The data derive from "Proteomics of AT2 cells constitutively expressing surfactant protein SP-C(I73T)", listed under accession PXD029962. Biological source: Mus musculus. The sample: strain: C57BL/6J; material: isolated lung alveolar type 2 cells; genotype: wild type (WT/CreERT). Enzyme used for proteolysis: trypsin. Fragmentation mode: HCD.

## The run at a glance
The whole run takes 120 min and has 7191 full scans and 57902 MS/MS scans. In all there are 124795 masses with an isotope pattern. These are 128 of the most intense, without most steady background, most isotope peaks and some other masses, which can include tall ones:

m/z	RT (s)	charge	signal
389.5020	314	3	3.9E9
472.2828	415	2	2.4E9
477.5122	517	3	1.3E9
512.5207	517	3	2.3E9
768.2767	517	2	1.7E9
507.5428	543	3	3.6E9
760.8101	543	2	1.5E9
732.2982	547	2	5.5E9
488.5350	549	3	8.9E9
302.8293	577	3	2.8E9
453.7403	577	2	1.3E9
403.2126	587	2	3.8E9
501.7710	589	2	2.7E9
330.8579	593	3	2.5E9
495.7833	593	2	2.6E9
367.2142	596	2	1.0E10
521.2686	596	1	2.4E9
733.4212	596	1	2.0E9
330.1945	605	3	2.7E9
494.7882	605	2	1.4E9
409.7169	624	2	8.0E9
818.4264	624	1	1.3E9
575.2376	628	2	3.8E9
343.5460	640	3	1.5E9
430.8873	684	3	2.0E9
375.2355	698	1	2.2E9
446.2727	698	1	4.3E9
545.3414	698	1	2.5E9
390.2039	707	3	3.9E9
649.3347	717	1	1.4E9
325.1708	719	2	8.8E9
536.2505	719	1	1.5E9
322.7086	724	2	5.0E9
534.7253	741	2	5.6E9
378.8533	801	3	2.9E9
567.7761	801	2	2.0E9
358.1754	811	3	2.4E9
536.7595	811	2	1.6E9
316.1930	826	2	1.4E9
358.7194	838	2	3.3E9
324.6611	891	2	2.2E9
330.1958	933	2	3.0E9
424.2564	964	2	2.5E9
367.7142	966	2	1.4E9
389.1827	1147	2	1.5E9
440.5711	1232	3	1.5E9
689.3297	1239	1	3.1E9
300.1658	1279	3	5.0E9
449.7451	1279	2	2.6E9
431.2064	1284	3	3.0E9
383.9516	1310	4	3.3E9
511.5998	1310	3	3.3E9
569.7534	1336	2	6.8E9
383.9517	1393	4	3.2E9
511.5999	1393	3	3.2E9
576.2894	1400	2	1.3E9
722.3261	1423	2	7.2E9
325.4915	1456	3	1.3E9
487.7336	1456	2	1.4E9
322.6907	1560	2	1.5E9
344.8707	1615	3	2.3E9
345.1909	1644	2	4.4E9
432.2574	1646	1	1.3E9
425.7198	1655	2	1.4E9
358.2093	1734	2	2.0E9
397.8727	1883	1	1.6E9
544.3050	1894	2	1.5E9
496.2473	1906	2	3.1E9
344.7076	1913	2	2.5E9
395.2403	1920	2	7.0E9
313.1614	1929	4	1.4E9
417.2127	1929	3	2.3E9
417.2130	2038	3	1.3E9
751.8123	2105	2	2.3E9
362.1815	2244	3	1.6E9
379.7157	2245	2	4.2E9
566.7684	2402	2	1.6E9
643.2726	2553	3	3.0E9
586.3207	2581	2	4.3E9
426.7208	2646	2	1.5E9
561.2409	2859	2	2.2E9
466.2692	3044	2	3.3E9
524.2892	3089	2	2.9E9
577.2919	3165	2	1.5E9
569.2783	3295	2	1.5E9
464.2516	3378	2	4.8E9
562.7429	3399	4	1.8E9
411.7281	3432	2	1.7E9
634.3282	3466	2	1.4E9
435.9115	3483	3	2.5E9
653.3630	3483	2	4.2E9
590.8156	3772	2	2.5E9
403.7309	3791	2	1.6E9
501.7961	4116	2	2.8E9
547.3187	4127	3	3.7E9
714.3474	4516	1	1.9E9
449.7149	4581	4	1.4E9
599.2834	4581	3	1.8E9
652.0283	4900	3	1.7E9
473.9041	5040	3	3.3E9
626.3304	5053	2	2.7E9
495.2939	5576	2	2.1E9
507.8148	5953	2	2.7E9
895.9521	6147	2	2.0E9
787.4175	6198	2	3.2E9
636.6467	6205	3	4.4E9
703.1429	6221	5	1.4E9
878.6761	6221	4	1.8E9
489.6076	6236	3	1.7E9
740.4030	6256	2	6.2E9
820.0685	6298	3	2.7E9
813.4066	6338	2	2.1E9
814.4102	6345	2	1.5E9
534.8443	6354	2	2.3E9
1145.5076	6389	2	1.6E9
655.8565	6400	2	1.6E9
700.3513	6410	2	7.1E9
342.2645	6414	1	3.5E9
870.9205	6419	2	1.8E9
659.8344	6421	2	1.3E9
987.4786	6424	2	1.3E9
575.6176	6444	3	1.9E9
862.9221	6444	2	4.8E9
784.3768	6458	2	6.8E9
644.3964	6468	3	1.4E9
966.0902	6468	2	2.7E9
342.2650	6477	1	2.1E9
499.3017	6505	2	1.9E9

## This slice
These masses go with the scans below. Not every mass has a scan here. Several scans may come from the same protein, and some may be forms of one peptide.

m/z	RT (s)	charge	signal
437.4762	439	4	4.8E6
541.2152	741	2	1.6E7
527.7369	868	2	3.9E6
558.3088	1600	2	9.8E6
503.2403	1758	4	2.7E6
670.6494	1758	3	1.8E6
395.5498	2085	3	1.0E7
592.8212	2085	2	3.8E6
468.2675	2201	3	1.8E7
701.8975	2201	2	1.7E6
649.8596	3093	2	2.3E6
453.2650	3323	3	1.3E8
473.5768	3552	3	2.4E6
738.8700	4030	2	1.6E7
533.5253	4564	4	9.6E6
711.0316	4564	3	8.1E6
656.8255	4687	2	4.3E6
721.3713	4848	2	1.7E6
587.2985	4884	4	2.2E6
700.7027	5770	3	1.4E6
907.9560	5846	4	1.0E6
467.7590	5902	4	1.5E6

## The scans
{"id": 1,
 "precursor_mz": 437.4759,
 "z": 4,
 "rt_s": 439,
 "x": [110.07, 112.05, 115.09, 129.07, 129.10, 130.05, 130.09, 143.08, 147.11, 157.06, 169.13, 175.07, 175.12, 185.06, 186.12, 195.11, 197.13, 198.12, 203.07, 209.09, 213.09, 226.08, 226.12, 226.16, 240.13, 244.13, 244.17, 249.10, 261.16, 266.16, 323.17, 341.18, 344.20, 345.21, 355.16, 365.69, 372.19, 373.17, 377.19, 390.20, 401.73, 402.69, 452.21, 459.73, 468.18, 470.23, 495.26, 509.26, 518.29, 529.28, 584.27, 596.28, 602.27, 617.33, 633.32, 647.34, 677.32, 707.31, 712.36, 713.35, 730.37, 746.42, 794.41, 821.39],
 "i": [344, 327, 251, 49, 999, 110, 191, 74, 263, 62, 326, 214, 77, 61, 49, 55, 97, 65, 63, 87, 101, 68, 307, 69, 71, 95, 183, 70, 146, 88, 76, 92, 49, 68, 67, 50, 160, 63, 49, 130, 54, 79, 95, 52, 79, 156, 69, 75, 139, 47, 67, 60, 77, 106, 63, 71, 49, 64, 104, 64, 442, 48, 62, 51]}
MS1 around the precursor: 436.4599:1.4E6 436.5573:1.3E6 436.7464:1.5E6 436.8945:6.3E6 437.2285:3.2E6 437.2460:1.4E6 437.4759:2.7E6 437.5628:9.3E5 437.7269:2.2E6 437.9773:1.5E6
Call: DSQHKPQPVPDKENK
Reliability: 0.99
Ions assigned: 110.07 = imm. H | 129.10 = y1-H2O | 130.09 = y1-NH3 | 147.11 = y1 | 175.07 = a2 | 185.06 = b2-H2O | 203.07 = b2 | 226.08 = b4-NH3^2 | 244.13 = y6^3 | 261.16 = y2 | 323.17 = int(PQP) | 341.18 = int(PDK) | 365.69 = y6^2 | 372.19 = y3-H2O | 373.17 = y3-NH3 | 390.20 = y3 | 402.69 = b7-NH3^2 | 459.73 = b8^2 | 468.18 = b4 | 470.23 = int(PDKE) | 509.26 = b9^2 | 518.29 = y4 | 584.27 = int(PDKEN) | 596.28 = b5 | 633.32 = y5 | 712.36 = y6-H2O | 713.35 = y6-NH3 | 730.37 = y6 | 821.39 = b7

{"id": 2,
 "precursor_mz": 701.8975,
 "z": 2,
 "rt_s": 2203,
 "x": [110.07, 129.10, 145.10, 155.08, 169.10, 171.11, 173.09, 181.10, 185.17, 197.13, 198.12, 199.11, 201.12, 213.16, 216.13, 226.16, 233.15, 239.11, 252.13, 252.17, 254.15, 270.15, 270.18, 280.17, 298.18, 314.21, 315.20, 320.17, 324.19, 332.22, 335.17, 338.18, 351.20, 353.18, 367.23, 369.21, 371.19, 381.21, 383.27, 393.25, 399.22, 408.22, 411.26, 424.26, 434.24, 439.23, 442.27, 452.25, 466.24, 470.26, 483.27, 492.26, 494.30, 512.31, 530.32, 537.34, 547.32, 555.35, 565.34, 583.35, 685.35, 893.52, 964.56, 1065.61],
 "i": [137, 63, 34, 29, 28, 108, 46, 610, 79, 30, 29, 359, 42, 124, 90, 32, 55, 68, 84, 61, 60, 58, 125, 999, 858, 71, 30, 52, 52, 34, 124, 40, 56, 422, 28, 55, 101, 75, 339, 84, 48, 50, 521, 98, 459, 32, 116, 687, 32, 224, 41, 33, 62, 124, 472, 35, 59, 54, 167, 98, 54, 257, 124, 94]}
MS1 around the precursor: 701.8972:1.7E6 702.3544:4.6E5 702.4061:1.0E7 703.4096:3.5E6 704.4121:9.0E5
Call: LSHTAPVLTPGPGR
Reliability: 0.90
Ions assigned: 110.07 = imm. H | 201.12 = b2 | 320.17 = b3-H2O | 338.18 = b3 | 439.23 = b4 | 466.24 = y5-NH3 | 483.27 = y5 | 492.26 = b5-H2O | 893.52 = y9 | 964.56 = y10 | 1065.61 = y11

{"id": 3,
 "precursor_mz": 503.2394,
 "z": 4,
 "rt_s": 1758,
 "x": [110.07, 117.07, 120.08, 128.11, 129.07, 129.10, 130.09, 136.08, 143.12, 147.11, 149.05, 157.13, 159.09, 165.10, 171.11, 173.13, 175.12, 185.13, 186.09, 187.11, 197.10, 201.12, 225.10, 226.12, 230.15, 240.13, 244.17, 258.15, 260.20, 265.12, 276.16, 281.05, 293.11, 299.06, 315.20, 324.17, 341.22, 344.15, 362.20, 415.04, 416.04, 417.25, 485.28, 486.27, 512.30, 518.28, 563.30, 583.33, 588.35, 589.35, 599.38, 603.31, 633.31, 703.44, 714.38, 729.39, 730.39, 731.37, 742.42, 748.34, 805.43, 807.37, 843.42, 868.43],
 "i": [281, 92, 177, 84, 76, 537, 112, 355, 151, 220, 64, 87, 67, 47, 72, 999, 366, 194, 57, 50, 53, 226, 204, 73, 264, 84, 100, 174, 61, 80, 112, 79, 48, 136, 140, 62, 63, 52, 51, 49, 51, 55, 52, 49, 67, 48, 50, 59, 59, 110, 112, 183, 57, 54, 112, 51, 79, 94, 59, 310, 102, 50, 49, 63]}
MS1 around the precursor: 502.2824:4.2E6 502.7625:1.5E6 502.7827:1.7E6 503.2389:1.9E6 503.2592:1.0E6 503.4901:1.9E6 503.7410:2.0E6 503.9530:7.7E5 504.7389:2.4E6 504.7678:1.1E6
Call: SLAVSHVC(+57.02)QC(+57.02)HQGELER
Reliability: 0.90
Ions assigned: 110.07 = imm. H | 173.13 = a2 | 175.12 = y1 | 201.12 = b2 | 240.13 = int(AVS-H2O) | 244.17 = a3 | 258.15 = int(AVS) | 324.17 = int(VSH) | 417.25 = y3 | 603.31 = y5 | 731.37 = y6 | 868.43 = y7

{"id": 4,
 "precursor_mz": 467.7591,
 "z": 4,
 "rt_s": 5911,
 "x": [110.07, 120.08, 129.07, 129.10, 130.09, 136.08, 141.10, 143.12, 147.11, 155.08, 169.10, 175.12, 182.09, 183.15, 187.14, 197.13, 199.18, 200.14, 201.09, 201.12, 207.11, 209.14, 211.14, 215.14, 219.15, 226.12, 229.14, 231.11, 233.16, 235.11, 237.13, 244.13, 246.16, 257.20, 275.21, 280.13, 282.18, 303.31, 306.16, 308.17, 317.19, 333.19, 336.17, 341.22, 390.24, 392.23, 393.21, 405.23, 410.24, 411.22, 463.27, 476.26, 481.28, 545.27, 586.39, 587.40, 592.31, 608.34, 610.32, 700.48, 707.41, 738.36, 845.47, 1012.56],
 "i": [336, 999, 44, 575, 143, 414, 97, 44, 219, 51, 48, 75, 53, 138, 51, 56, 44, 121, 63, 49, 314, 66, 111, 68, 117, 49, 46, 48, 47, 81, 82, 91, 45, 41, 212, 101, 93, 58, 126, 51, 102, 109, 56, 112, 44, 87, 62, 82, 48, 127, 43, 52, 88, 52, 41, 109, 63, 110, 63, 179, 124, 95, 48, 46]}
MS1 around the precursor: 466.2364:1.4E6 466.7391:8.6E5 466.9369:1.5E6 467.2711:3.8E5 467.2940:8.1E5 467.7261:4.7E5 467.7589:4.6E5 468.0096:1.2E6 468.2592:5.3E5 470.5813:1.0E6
Call: QAPLAEFVPAHVAFDKK
Reliability: 0.99
Ions assigned: 110.07 = imm. H | 120.08 = imm. F | 129.10 = y1-H2O | 130.09 = y1-NH3 | 147.11 = y1 | 182.09 = b2-H2O | 257.20 = y2-H2O | 275.21 = y2 | 280.13 = b3-NH3 | 282.18 = int(APL) | 306.16 = int(PAH) | 308.17 = int(AHV) | 390.24 = y3 | 392.23 = b4-H2O | 393.21 = b4-NH3 | 405.23 = int(VPAH) | 410.24 = b4 | 411.22 = int(PLAE) | 463.27 = b5-H2O | 476.26 = int(PAHVA) | 481.28 = b5 | 592.31 = b6-H2O | 608.34 = y5 | 610.32 = b6 | 707.41 = y6 | 1012.56 = y9

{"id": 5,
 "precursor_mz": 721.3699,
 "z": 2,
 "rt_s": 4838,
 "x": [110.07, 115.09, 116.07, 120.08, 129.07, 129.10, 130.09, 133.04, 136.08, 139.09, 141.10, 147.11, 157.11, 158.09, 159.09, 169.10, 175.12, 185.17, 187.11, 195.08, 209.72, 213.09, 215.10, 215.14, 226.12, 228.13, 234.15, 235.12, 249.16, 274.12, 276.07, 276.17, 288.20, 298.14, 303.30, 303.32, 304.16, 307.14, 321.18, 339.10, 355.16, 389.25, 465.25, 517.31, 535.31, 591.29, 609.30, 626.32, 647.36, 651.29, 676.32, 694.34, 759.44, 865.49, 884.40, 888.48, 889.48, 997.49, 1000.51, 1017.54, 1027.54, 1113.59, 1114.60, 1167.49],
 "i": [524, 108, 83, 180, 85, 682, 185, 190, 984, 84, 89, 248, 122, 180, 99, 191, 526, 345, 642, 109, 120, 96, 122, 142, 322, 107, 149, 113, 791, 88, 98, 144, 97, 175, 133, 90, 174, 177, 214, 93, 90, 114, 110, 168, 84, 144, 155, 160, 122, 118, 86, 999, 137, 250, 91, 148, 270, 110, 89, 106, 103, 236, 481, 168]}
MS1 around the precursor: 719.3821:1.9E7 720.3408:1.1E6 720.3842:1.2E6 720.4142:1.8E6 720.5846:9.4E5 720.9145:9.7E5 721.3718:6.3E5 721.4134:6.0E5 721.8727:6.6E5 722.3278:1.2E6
Call: DVNPQELEQTIR
Reliability: 0.99
Ions assigned: 157.11 = y1-H2O | 158.09 = y1-NH3 | 175.12 = y1 | 187.11 = a2 | 215.10 = b2 | 288.20 = y2 | 389.25 = y3 | 517.31 = y4 | 759.44 = y6 | 888.48 = y7 | 1113.59 = y9

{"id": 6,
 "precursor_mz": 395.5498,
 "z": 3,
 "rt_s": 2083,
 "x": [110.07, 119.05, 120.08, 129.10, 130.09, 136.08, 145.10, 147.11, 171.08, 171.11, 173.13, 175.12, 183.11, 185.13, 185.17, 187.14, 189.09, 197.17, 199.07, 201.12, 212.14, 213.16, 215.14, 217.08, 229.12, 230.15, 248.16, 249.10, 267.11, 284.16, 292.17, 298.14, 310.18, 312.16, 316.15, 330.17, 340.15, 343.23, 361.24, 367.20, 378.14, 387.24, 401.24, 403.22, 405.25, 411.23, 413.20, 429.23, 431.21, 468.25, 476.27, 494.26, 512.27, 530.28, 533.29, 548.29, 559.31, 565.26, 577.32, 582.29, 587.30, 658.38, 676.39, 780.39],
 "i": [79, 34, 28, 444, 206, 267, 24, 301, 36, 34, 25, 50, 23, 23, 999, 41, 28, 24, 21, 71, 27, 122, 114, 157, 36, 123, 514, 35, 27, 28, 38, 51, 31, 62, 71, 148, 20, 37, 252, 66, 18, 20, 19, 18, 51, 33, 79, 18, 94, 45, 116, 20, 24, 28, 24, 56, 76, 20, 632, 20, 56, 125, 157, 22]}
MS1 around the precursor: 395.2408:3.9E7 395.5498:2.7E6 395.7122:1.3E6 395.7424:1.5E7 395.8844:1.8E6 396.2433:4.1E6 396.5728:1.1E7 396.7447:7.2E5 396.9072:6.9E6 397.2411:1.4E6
Call: YKLPTNTGYK
Reliability: 0.99
Ions assigned: 129.10 = y1-H2O | 130.09 = y1-NH3 | 136.08 = imm. Y | 147.11 = y1 | 292.17 = b2 | 310.18 = y2 | 367.20 = y3 | 387.24 = b3-H2O | 405.25 = b3 | 429.23 = b8-H2O^2 | 468.25 = y4 | 565.26 = y5-NH3 | 582.29 = y5 | 780.39 = y7

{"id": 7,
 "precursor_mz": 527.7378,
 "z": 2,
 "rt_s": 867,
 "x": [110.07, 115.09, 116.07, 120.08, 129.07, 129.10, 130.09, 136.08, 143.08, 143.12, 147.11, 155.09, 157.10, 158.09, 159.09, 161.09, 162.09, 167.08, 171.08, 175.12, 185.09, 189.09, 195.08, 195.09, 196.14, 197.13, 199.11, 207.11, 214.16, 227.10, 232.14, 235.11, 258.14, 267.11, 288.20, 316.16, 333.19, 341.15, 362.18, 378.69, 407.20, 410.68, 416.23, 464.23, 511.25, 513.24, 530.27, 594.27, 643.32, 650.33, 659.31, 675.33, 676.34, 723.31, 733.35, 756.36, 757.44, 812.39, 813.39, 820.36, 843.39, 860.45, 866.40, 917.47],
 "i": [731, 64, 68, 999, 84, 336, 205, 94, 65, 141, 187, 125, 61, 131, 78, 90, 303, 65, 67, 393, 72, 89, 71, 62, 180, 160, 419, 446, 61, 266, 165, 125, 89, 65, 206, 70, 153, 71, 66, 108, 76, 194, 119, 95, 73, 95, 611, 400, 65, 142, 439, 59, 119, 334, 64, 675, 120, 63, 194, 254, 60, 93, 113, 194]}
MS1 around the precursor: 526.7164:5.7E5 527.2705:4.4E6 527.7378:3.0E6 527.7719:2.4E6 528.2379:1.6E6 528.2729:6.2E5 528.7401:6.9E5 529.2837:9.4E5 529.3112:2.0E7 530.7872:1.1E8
Call: FSPENM(+15.99)TGR
Reliability: 0.99
Ions assigned: 120.08 = imm. F | 158.09 = y1-NH3 | 175.12 = y1 | 207.11 = a2 | 232.14 = y2 | 235.11 = b2 | 316.16 = y3-NH3 | 333.19 = y3 | 341.15 = int(PEN) | 378.69 = y7-CH4SO^2 | 410.68 = y7^2 | 416.23 = y4-CH4SO | 530.27 = y5-CH4SO | 594.27 = y5 | 659.31 = y6-CH4SO | 723.31 = y6 | 756.36 = y7-CH4SO | 820.36 = y7 | 843.39 = y8-CH4SO

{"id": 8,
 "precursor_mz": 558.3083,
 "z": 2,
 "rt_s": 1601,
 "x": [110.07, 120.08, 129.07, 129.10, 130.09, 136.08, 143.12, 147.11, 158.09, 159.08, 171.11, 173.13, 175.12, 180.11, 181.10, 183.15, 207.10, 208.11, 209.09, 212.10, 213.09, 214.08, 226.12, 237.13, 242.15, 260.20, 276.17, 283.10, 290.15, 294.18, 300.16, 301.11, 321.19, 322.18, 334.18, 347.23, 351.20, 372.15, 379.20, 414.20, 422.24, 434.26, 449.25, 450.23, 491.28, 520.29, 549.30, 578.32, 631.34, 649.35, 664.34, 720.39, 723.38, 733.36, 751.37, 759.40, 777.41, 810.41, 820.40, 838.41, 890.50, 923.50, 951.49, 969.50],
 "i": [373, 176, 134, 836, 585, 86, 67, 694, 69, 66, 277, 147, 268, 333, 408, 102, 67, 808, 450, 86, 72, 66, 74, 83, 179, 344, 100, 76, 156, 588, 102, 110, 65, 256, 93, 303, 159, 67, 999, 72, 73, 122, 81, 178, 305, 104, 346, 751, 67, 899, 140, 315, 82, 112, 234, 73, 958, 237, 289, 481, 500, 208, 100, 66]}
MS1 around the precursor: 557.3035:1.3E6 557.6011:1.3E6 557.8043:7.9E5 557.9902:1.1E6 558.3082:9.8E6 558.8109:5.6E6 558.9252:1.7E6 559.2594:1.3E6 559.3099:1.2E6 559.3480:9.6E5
Call: QPLGAASGSSLK
Reliability: 0.99
Ions assigned: 129.07 = int(GA) | 129.10 = y1-H2O | 130.09 = y1-NH3 | 143.12 = int(LG-CO) | 147.11 = y1 | 159.08 = int(AS) | 171.11 = int(LG) | 208.11 = b2-H2O | 209.09 = b2-NH3 | 226.12 = b2 | 242.15 = int(LGA) | 260.20 = y2 | 321.19 = b3-H2O | 322.18 = b3-NH3 | 347.23 = y3 | 379.20 = b4-NH3 | 434.26 = y4 | 449.25 = b5-H2O | 450.23 = b5-NH3 | 491.28 = y5 | 520.29 = b6-H2O | 549.30 = parent-H2O^2 | 578.32 = y6 | 631.34 = y7-H2O | 649.35 = y7 | 664.34 = b8-H2O | 720.39 = y8 | 751.37 = b9-H2O | 759.40 = y9-H2O | 777.41 = y9 | 838.41 = b10-H2O | 890.50 = y10 | 951.49 = b11-H2O | 969.50 = b11

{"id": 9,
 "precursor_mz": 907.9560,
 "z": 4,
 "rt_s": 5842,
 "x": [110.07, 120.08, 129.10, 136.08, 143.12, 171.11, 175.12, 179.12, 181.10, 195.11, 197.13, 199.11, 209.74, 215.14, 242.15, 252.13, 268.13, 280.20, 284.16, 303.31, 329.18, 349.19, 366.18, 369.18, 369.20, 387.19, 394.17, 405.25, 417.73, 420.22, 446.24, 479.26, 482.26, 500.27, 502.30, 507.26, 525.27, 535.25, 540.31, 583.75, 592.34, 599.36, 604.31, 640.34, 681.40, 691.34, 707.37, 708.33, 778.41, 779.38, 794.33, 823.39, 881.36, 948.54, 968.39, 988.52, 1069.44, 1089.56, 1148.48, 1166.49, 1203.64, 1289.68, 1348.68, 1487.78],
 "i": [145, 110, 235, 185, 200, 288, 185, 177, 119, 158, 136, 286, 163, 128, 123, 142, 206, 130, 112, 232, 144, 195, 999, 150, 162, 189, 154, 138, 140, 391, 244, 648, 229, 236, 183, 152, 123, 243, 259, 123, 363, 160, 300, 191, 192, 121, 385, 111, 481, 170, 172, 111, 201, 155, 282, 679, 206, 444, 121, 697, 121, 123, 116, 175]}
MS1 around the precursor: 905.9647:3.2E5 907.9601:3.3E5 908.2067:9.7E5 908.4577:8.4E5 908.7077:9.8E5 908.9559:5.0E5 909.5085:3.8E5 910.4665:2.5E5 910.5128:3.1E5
Call: ELSGLPSGPSVGSGPPPPPPGPPPPPIPTSSGSDDSASR
Reliability: 0.90
Ions assigned: 175.12 = y1 | 215.14 = a2 | 252.13 = int(GPP) | 268.13 = y5^2 | 284.16 = int(PSV) | 349.19 = int(GPPP) | 369.18 = b4-H2O | 387.19 = b4 | 405.25 = int(PPPI) | 420.22 = y4 | 446.24 = int(PPPPG) | 482.26 = b5-H2O | 500.27 = b5 | 502.30 = int(PPPPI) | 525.27 = int(PSGPSV) | 535.25 = y5 | 583.75 = y12^2 | 599.36 = int(PPPPPI) | 794.33 = y8 | 881.36 = y9 | 968.39 = y10 | 1069.44 = y11 | 1148.48 = y12-H2O | 1166.49 = y12

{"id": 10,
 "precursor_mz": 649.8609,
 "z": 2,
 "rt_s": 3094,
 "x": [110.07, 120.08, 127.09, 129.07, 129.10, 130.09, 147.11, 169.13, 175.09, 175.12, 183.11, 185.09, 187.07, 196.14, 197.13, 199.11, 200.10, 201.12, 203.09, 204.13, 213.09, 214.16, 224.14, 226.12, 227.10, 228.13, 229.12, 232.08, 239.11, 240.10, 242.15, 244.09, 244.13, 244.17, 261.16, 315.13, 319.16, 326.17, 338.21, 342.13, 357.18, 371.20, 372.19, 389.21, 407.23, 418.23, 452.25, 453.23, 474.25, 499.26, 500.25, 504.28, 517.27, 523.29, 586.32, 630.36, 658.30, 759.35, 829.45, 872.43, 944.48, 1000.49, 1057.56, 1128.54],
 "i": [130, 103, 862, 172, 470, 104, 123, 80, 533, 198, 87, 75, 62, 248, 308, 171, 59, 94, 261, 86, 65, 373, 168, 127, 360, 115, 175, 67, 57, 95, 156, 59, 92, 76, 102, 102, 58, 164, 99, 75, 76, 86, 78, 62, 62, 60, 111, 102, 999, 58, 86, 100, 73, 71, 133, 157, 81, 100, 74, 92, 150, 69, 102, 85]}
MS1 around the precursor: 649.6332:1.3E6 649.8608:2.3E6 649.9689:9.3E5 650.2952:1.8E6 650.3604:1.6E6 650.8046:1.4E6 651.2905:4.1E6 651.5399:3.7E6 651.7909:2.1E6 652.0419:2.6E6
Call: QLLDAQLQQNK
Reliability: 0.99
Ions assigned: 129.10 = y1-H2O | 130.09 = y1-NH3 | 147.11 = y1 | 214.16 = a2 | 224.14 = b2-H2O | 242.15 = b2 | 244.13 = y2-NH3 | 261.16 = y2 | 315.13 = int(DAQ) | 338.21 = b3-NH3 | 371.20 = y3-H2O | 372.19 = y3-NH3 | 389.21 = y3 | 452.25 = b4-H2O | 453.23 = b4-NH3 | 499.26 = y4-H2O | 500.25 = y4-NH3 | 517.27 = y4 | 523.29 = b5-H2O | 630.36 = y5 | 829.45 = y7 | 944.48 = y8 | 1057.56 = y9

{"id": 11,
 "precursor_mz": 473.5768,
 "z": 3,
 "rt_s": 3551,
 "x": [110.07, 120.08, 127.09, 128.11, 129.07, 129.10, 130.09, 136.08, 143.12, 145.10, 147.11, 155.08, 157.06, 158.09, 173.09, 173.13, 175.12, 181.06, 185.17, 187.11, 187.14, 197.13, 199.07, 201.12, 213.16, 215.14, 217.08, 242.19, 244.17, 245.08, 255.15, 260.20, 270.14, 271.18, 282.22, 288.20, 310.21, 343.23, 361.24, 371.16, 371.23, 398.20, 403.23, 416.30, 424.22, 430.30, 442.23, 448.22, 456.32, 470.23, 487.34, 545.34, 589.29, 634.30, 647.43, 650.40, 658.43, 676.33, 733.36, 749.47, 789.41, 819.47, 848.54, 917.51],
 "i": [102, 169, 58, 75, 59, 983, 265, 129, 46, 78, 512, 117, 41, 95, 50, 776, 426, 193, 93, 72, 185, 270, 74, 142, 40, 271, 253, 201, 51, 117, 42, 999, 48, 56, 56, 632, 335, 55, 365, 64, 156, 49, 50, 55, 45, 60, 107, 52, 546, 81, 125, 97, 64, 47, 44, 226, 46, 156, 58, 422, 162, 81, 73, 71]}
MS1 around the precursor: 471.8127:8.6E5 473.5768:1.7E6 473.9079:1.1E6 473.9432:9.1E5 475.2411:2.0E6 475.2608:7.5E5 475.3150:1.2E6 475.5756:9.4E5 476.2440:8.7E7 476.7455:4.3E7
Call: DESGIKLSDADLR
Reliability: 0.99
Ions assigned: 158.09 = y1-NH3 | 175.12 = y1 | 217.08 = a2 | 245.08 = b2 | 271.18 = y2-NH3 | 288.20 = y2 | 403.23 = y3 | 589.29 = y5 | 676.33 = y6 | 789.41 = y7 | 917.51 = y8

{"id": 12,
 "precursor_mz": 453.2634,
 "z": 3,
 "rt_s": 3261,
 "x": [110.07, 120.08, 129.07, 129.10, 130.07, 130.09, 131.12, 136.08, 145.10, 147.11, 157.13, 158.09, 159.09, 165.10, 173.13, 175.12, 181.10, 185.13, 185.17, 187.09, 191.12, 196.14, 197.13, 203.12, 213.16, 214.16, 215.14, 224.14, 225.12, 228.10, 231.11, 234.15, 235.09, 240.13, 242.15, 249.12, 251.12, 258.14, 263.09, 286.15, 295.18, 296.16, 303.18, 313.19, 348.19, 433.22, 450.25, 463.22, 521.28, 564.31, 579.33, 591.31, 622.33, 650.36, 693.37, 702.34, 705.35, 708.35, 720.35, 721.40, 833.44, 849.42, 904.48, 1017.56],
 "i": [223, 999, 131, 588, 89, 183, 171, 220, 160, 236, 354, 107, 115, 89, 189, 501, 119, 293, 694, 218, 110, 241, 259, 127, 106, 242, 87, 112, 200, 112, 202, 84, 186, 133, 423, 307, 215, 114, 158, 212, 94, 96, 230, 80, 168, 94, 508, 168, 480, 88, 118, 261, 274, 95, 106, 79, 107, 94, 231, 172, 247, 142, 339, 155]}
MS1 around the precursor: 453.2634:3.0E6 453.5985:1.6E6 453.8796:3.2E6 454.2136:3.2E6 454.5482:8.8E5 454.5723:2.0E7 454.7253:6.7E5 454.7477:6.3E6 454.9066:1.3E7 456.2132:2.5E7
Call: VLQLALEKDNSK
Reliability: 0.99
Ions assigned: 129.10 = y1-H2O | 130.09 = y1-NH3 | 147.11 = y1 | 185.17 = a2 | 213.16 = b2 | 234.15 = y2 | 296.16 = y5^2 | 313.19 = int(QLA) | 348.19 = y3 | 463.22 = y4 | 564.31 = y10-H2O^2 | 591.31 = y5 | 702.34 = y6-H2O | 720.35 = y6 | 833.44 = y7 | 904.48 = y8 | 1017.56 = y9

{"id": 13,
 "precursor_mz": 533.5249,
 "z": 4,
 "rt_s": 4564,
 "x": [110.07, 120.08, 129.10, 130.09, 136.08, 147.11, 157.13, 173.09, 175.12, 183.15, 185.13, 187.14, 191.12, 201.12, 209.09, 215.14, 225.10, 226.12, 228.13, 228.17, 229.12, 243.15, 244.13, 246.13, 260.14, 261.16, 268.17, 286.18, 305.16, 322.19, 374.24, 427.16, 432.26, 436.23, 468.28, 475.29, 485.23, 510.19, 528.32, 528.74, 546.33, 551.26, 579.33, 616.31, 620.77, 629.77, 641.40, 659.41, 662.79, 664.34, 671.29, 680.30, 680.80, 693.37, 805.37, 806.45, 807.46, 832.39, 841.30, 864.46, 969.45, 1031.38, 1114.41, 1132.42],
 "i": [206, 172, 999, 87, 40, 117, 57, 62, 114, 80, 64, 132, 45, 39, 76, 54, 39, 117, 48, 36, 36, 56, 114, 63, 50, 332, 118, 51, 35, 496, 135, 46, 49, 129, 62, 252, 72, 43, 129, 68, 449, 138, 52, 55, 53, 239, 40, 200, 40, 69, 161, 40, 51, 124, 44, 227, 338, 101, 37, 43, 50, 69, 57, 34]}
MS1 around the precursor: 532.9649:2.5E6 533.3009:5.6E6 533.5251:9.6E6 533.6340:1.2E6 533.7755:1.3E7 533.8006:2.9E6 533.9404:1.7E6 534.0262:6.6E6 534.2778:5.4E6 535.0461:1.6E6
Call: KVC(+57.02)IDSEHSSDTLLATLNK
Reliability: 0.99
Ions assigned: 110.07 = imm. H | 129.10 = y1-H2O | 130.09 = y1-NH3 | 147.11 = y1 | 228.17 = b2 | 243.15 = y2-H2O | 244.13 = y2-NH3 | 261.16 = y2 | 268.17 = int(LAT-H2O) | 286.18 = int(LAT) | 374.24 = y3 | 427.16 = int(HSSD) | 475.29 = y4 | 485.23 = b8^2 | 528.32 = y5-H2O | 528.74 = b9^2 | 546.33 = y5 | 616.31 = b5 | 620.77 = b11-H2O^2 | 629.77 = b11^2 | 641.40 = y6-H2O | 659.41 = y6 | 671.29 = b12-H2O^2 | 680.30 = b12^2 | 680.80 = b12^2 13C | 832.39 = b7 | 969.45 = b8

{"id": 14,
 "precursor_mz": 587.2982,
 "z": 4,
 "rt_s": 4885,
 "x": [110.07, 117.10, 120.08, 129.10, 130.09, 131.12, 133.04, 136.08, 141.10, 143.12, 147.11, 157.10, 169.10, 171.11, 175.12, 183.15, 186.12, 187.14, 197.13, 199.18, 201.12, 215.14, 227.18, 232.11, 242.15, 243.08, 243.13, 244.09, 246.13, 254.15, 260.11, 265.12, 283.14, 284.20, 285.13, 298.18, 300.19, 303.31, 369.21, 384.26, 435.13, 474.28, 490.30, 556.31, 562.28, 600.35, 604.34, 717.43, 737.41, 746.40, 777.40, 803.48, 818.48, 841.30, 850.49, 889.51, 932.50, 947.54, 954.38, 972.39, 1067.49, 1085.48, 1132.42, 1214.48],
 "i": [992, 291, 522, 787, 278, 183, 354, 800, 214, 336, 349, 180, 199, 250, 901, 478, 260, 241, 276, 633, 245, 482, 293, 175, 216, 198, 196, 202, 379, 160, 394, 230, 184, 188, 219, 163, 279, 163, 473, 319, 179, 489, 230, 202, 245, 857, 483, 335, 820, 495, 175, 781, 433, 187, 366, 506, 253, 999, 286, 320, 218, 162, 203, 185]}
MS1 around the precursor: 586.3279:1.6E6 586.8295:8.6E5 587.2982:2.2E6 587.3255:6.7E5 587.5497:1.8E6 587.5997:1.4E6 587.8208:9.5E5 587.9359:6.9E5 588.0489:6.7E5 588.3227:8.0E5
Call: VC(+57.02)IDSEHSSDTLLATLNK(+57.02)TGK
Reliability: 0.40
Ions assigned: 110.07 = imm. H | 129.10 = y1-H2O | 130.09 = y1-NH3 | 133.04 = imm. C(cam) | 147.11 = y1 | 186.12 = y2-H2O | 232.11 = a2 | 260.11 = b2 | 490.30 = y4 | 604.34 = y5 | 717.43 = y6 | 818.48 = y7 | 889.51 = y8

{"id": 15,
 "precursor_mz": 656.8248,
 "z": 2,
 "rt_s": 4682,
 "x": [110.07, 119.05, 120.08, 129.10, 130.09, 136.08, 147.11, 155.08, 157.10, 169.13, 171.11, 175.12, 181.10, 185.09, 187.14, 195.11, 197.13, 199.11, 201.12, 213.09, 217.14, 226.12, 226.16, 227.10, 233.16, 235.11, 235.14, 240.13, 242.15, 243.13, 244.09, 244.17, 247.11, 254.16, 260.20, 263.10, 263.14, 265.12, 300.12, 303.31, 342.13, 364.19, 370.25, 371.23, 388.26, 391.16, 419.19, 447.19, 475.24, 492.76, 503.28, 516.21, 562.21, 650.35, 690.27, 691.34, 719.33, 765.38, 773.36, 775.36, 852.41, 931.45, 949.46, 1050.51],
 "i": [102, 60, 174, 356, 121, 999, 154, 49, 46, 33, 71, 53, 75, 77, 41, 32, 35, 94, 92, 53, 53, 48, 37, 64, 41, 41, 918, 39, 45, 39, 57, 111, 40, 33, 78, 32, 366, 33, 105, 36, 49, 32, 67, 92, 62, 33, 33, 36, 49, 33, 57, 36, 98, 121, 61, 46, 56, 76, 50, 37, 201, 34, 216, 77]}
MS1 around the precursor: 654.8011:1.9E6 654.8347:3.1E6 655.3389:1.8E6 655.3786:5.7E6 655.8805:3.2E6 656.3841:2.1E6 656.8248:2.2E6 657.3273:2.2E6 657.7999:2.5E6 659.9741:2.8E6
Call: YVTPSDFDQLK
Reliability: 0.99
Ions assigned: 120.08 = imm. F | 129.10 = y1-H2O | 130.09 = y1-NH3 | 136.08 = imm. Y | 147.11 = y1 | 157.10 = int(PS-CO) | 171.11 = int(TP-CO) | 181.10 = int(TP-H2O) | 185.09 = int(PS) | 199.11 = int(TP) | 201.12 = int(VT) | 235.11 = int(DF-CO) | 235.14 = a2 | 242.15 = int(QL) | 244.09 = int(DQ) | 260.20 = y2 | 263.10 = int(DF) | 263.14 = b2 | 300.12 = int(PSD) | 364.19 = b3 | 370.25 = y3-H2O | 371.23 = y3-NH3 | 388.26 = y3 | 391.16 = int(FDQ) | 447.19 = int(PSDF) | 475.24 = y8^2 | 503.28 = y4 | 562.21 = int(PSDFD) | 650.35 = y5 | 690.27 = int(PSDFDQ) | 765.38 = y6 | 852.41 = y7 | 931.45 = y8-H2O | 949.46 = y8 | 1050.51 = y9

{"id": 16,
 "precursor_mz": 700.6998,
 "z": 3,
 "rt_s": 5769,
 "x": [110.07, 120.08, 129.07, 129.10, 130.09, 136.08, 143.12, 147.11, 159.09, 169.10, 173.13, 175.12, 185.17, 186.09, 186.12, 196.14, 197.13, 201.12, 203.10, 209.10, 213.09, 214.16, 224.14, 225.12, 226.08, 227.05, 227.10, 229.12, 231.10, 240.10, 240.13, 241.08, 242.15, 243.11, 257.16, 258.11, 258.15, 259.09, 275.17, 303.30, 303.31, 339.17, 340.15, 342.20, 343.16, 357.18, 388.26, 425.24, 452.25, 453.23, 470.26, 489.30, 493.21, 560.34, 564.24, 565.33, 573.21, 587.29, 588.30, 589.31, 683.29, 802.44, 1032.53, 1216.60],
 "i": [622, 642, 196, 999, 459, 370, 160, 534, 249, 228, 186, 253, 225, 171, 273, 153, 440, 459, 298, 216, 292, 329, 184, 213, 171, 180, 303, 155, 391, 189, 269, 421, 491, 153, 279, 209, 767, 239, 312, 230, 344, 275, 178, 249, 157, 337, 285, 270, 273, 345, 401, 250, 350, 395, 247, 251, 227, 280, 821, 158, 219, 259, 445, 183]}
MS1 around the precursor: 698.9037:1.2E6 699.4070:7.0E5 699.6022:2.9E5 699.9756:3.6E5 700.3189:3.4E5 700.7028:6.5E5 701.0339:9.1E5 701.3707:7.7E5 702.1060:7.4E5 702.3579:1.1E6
Call: QIDLLQEEVTENQATIQK
Reliability: 0.99
Ions assigned: 129.10 = y1-H2O | 130.09 = y1-NH3 | 147.11 = y1 | 214.16 = a2 | 224.14 = b2-H2O | 225.12 = b2-NH3 | 242.15 = b2 | 257.16 = y2-H2O | 258.15 = y2-NH3 | 275.17 = y2 | 339.17 = b3-H2O | 340.15 = b3-NH3 | 342.20 = int(IDL) | 357.18 = b3 | 388.26 = y3 | 452.25 = b4-H2O | 453.23 = b4-NH3 | 470.26 = b4 | 489.30 = y4 | 560.34 = y5 | 565.33 = b5-H2O | 802.44 = y7 | 1032.53 = y9

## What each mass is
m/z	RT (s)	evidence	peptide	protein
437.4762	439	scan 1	DSQHKPQPVPDKENK	Rigi
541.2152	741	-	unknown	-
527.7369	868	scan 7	FSPENM(+15.99)TGR	Cyp4b1
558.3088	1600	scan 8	QPLGAASGSSLK	Ncoa5
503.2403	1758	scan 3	SLAVSHVC(+57.02)QC(+57.02)HQGELER	Golgb1
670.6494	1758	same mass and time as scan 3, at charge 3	SLAVSHVC(+57.02)QC(+57.02)HQGELER	Golgb1
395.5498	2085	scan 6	YKLPTNTGYK	Cimap1b
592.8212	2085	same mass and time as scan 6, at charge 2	YKLPTNTGYK	Cimap1b
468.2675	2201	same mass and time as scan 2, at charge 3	LSHTAPVLTPGPGR	Cimap1b
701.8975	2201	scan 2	LSHTAPVLTPGPGR	Cimap1b
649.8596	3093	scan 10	QLLDAQLQQNK	Golgb1
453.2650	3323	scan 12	VLQLALEKDNSK	Rigi
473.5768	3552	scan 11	DESGIKLSDADLR	Cyp4b1
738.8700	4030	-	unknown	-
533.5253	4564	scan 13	KVC(+57.02)IDSEHSSDTLLATLNK	Atox1
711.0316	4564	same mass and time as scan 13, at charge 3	KVC(+57.02)IDSEHSSDTLLATLNK	Atox1
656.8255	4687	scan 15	YVTPSDFDQLK	Efhc1
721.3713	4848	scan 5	DVNPQELEQTIR	Dnai2
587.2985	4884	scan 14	VC(+57.02)IDSEHSSDTLLATLNK(+57.02)TGK (only a guess)	Atox1, if the peptide is right
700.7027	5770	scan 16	QIDLLQEEVTENQATIQK	Golgb1
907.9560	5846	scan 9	ELSGLPSGPSVGSGPPPPPPGPPPPPIPTSSGSDDSASR	a variant or close relative of Cap1
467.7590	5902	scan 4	QAPLAEFVPAHVAFDKK	Efhc1

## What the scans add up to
- Scans 1 and 12: 2 peptides of Antiviral innate immune response receptor RIG-I (Rigi, Q6Q899). These scans cover residues 170-181 and 793-807 of its 926 residues.
- Scans 2 and 6: 2 peptides of Ciliary microtubule associated protein 1B (Cimap1b, Q5M8M2). These scans cover residues 30-39 and 93-106 of its 238 residues.
- Scans 3, 10 and 16: 3 peptides of Golgb1 protein (Golgb1, B2RWW2). These scans cover residues 673-689, 1101-1118 and 2541-2551 of its 3238 residues.
- Scans 4 and 15: 2 peptides of EF-hand domain-containing protein 1 (Efhc1, Q9D9T8). These scans cover residues 79-95 and 223-233 of its 648 residues.
- Scans 7 and 11: 2 peptides of Cytochrome P450 4B1 (Cyp4b1, Q64462). These scans cover residues 294-306 and 430-438 of its 511 residues.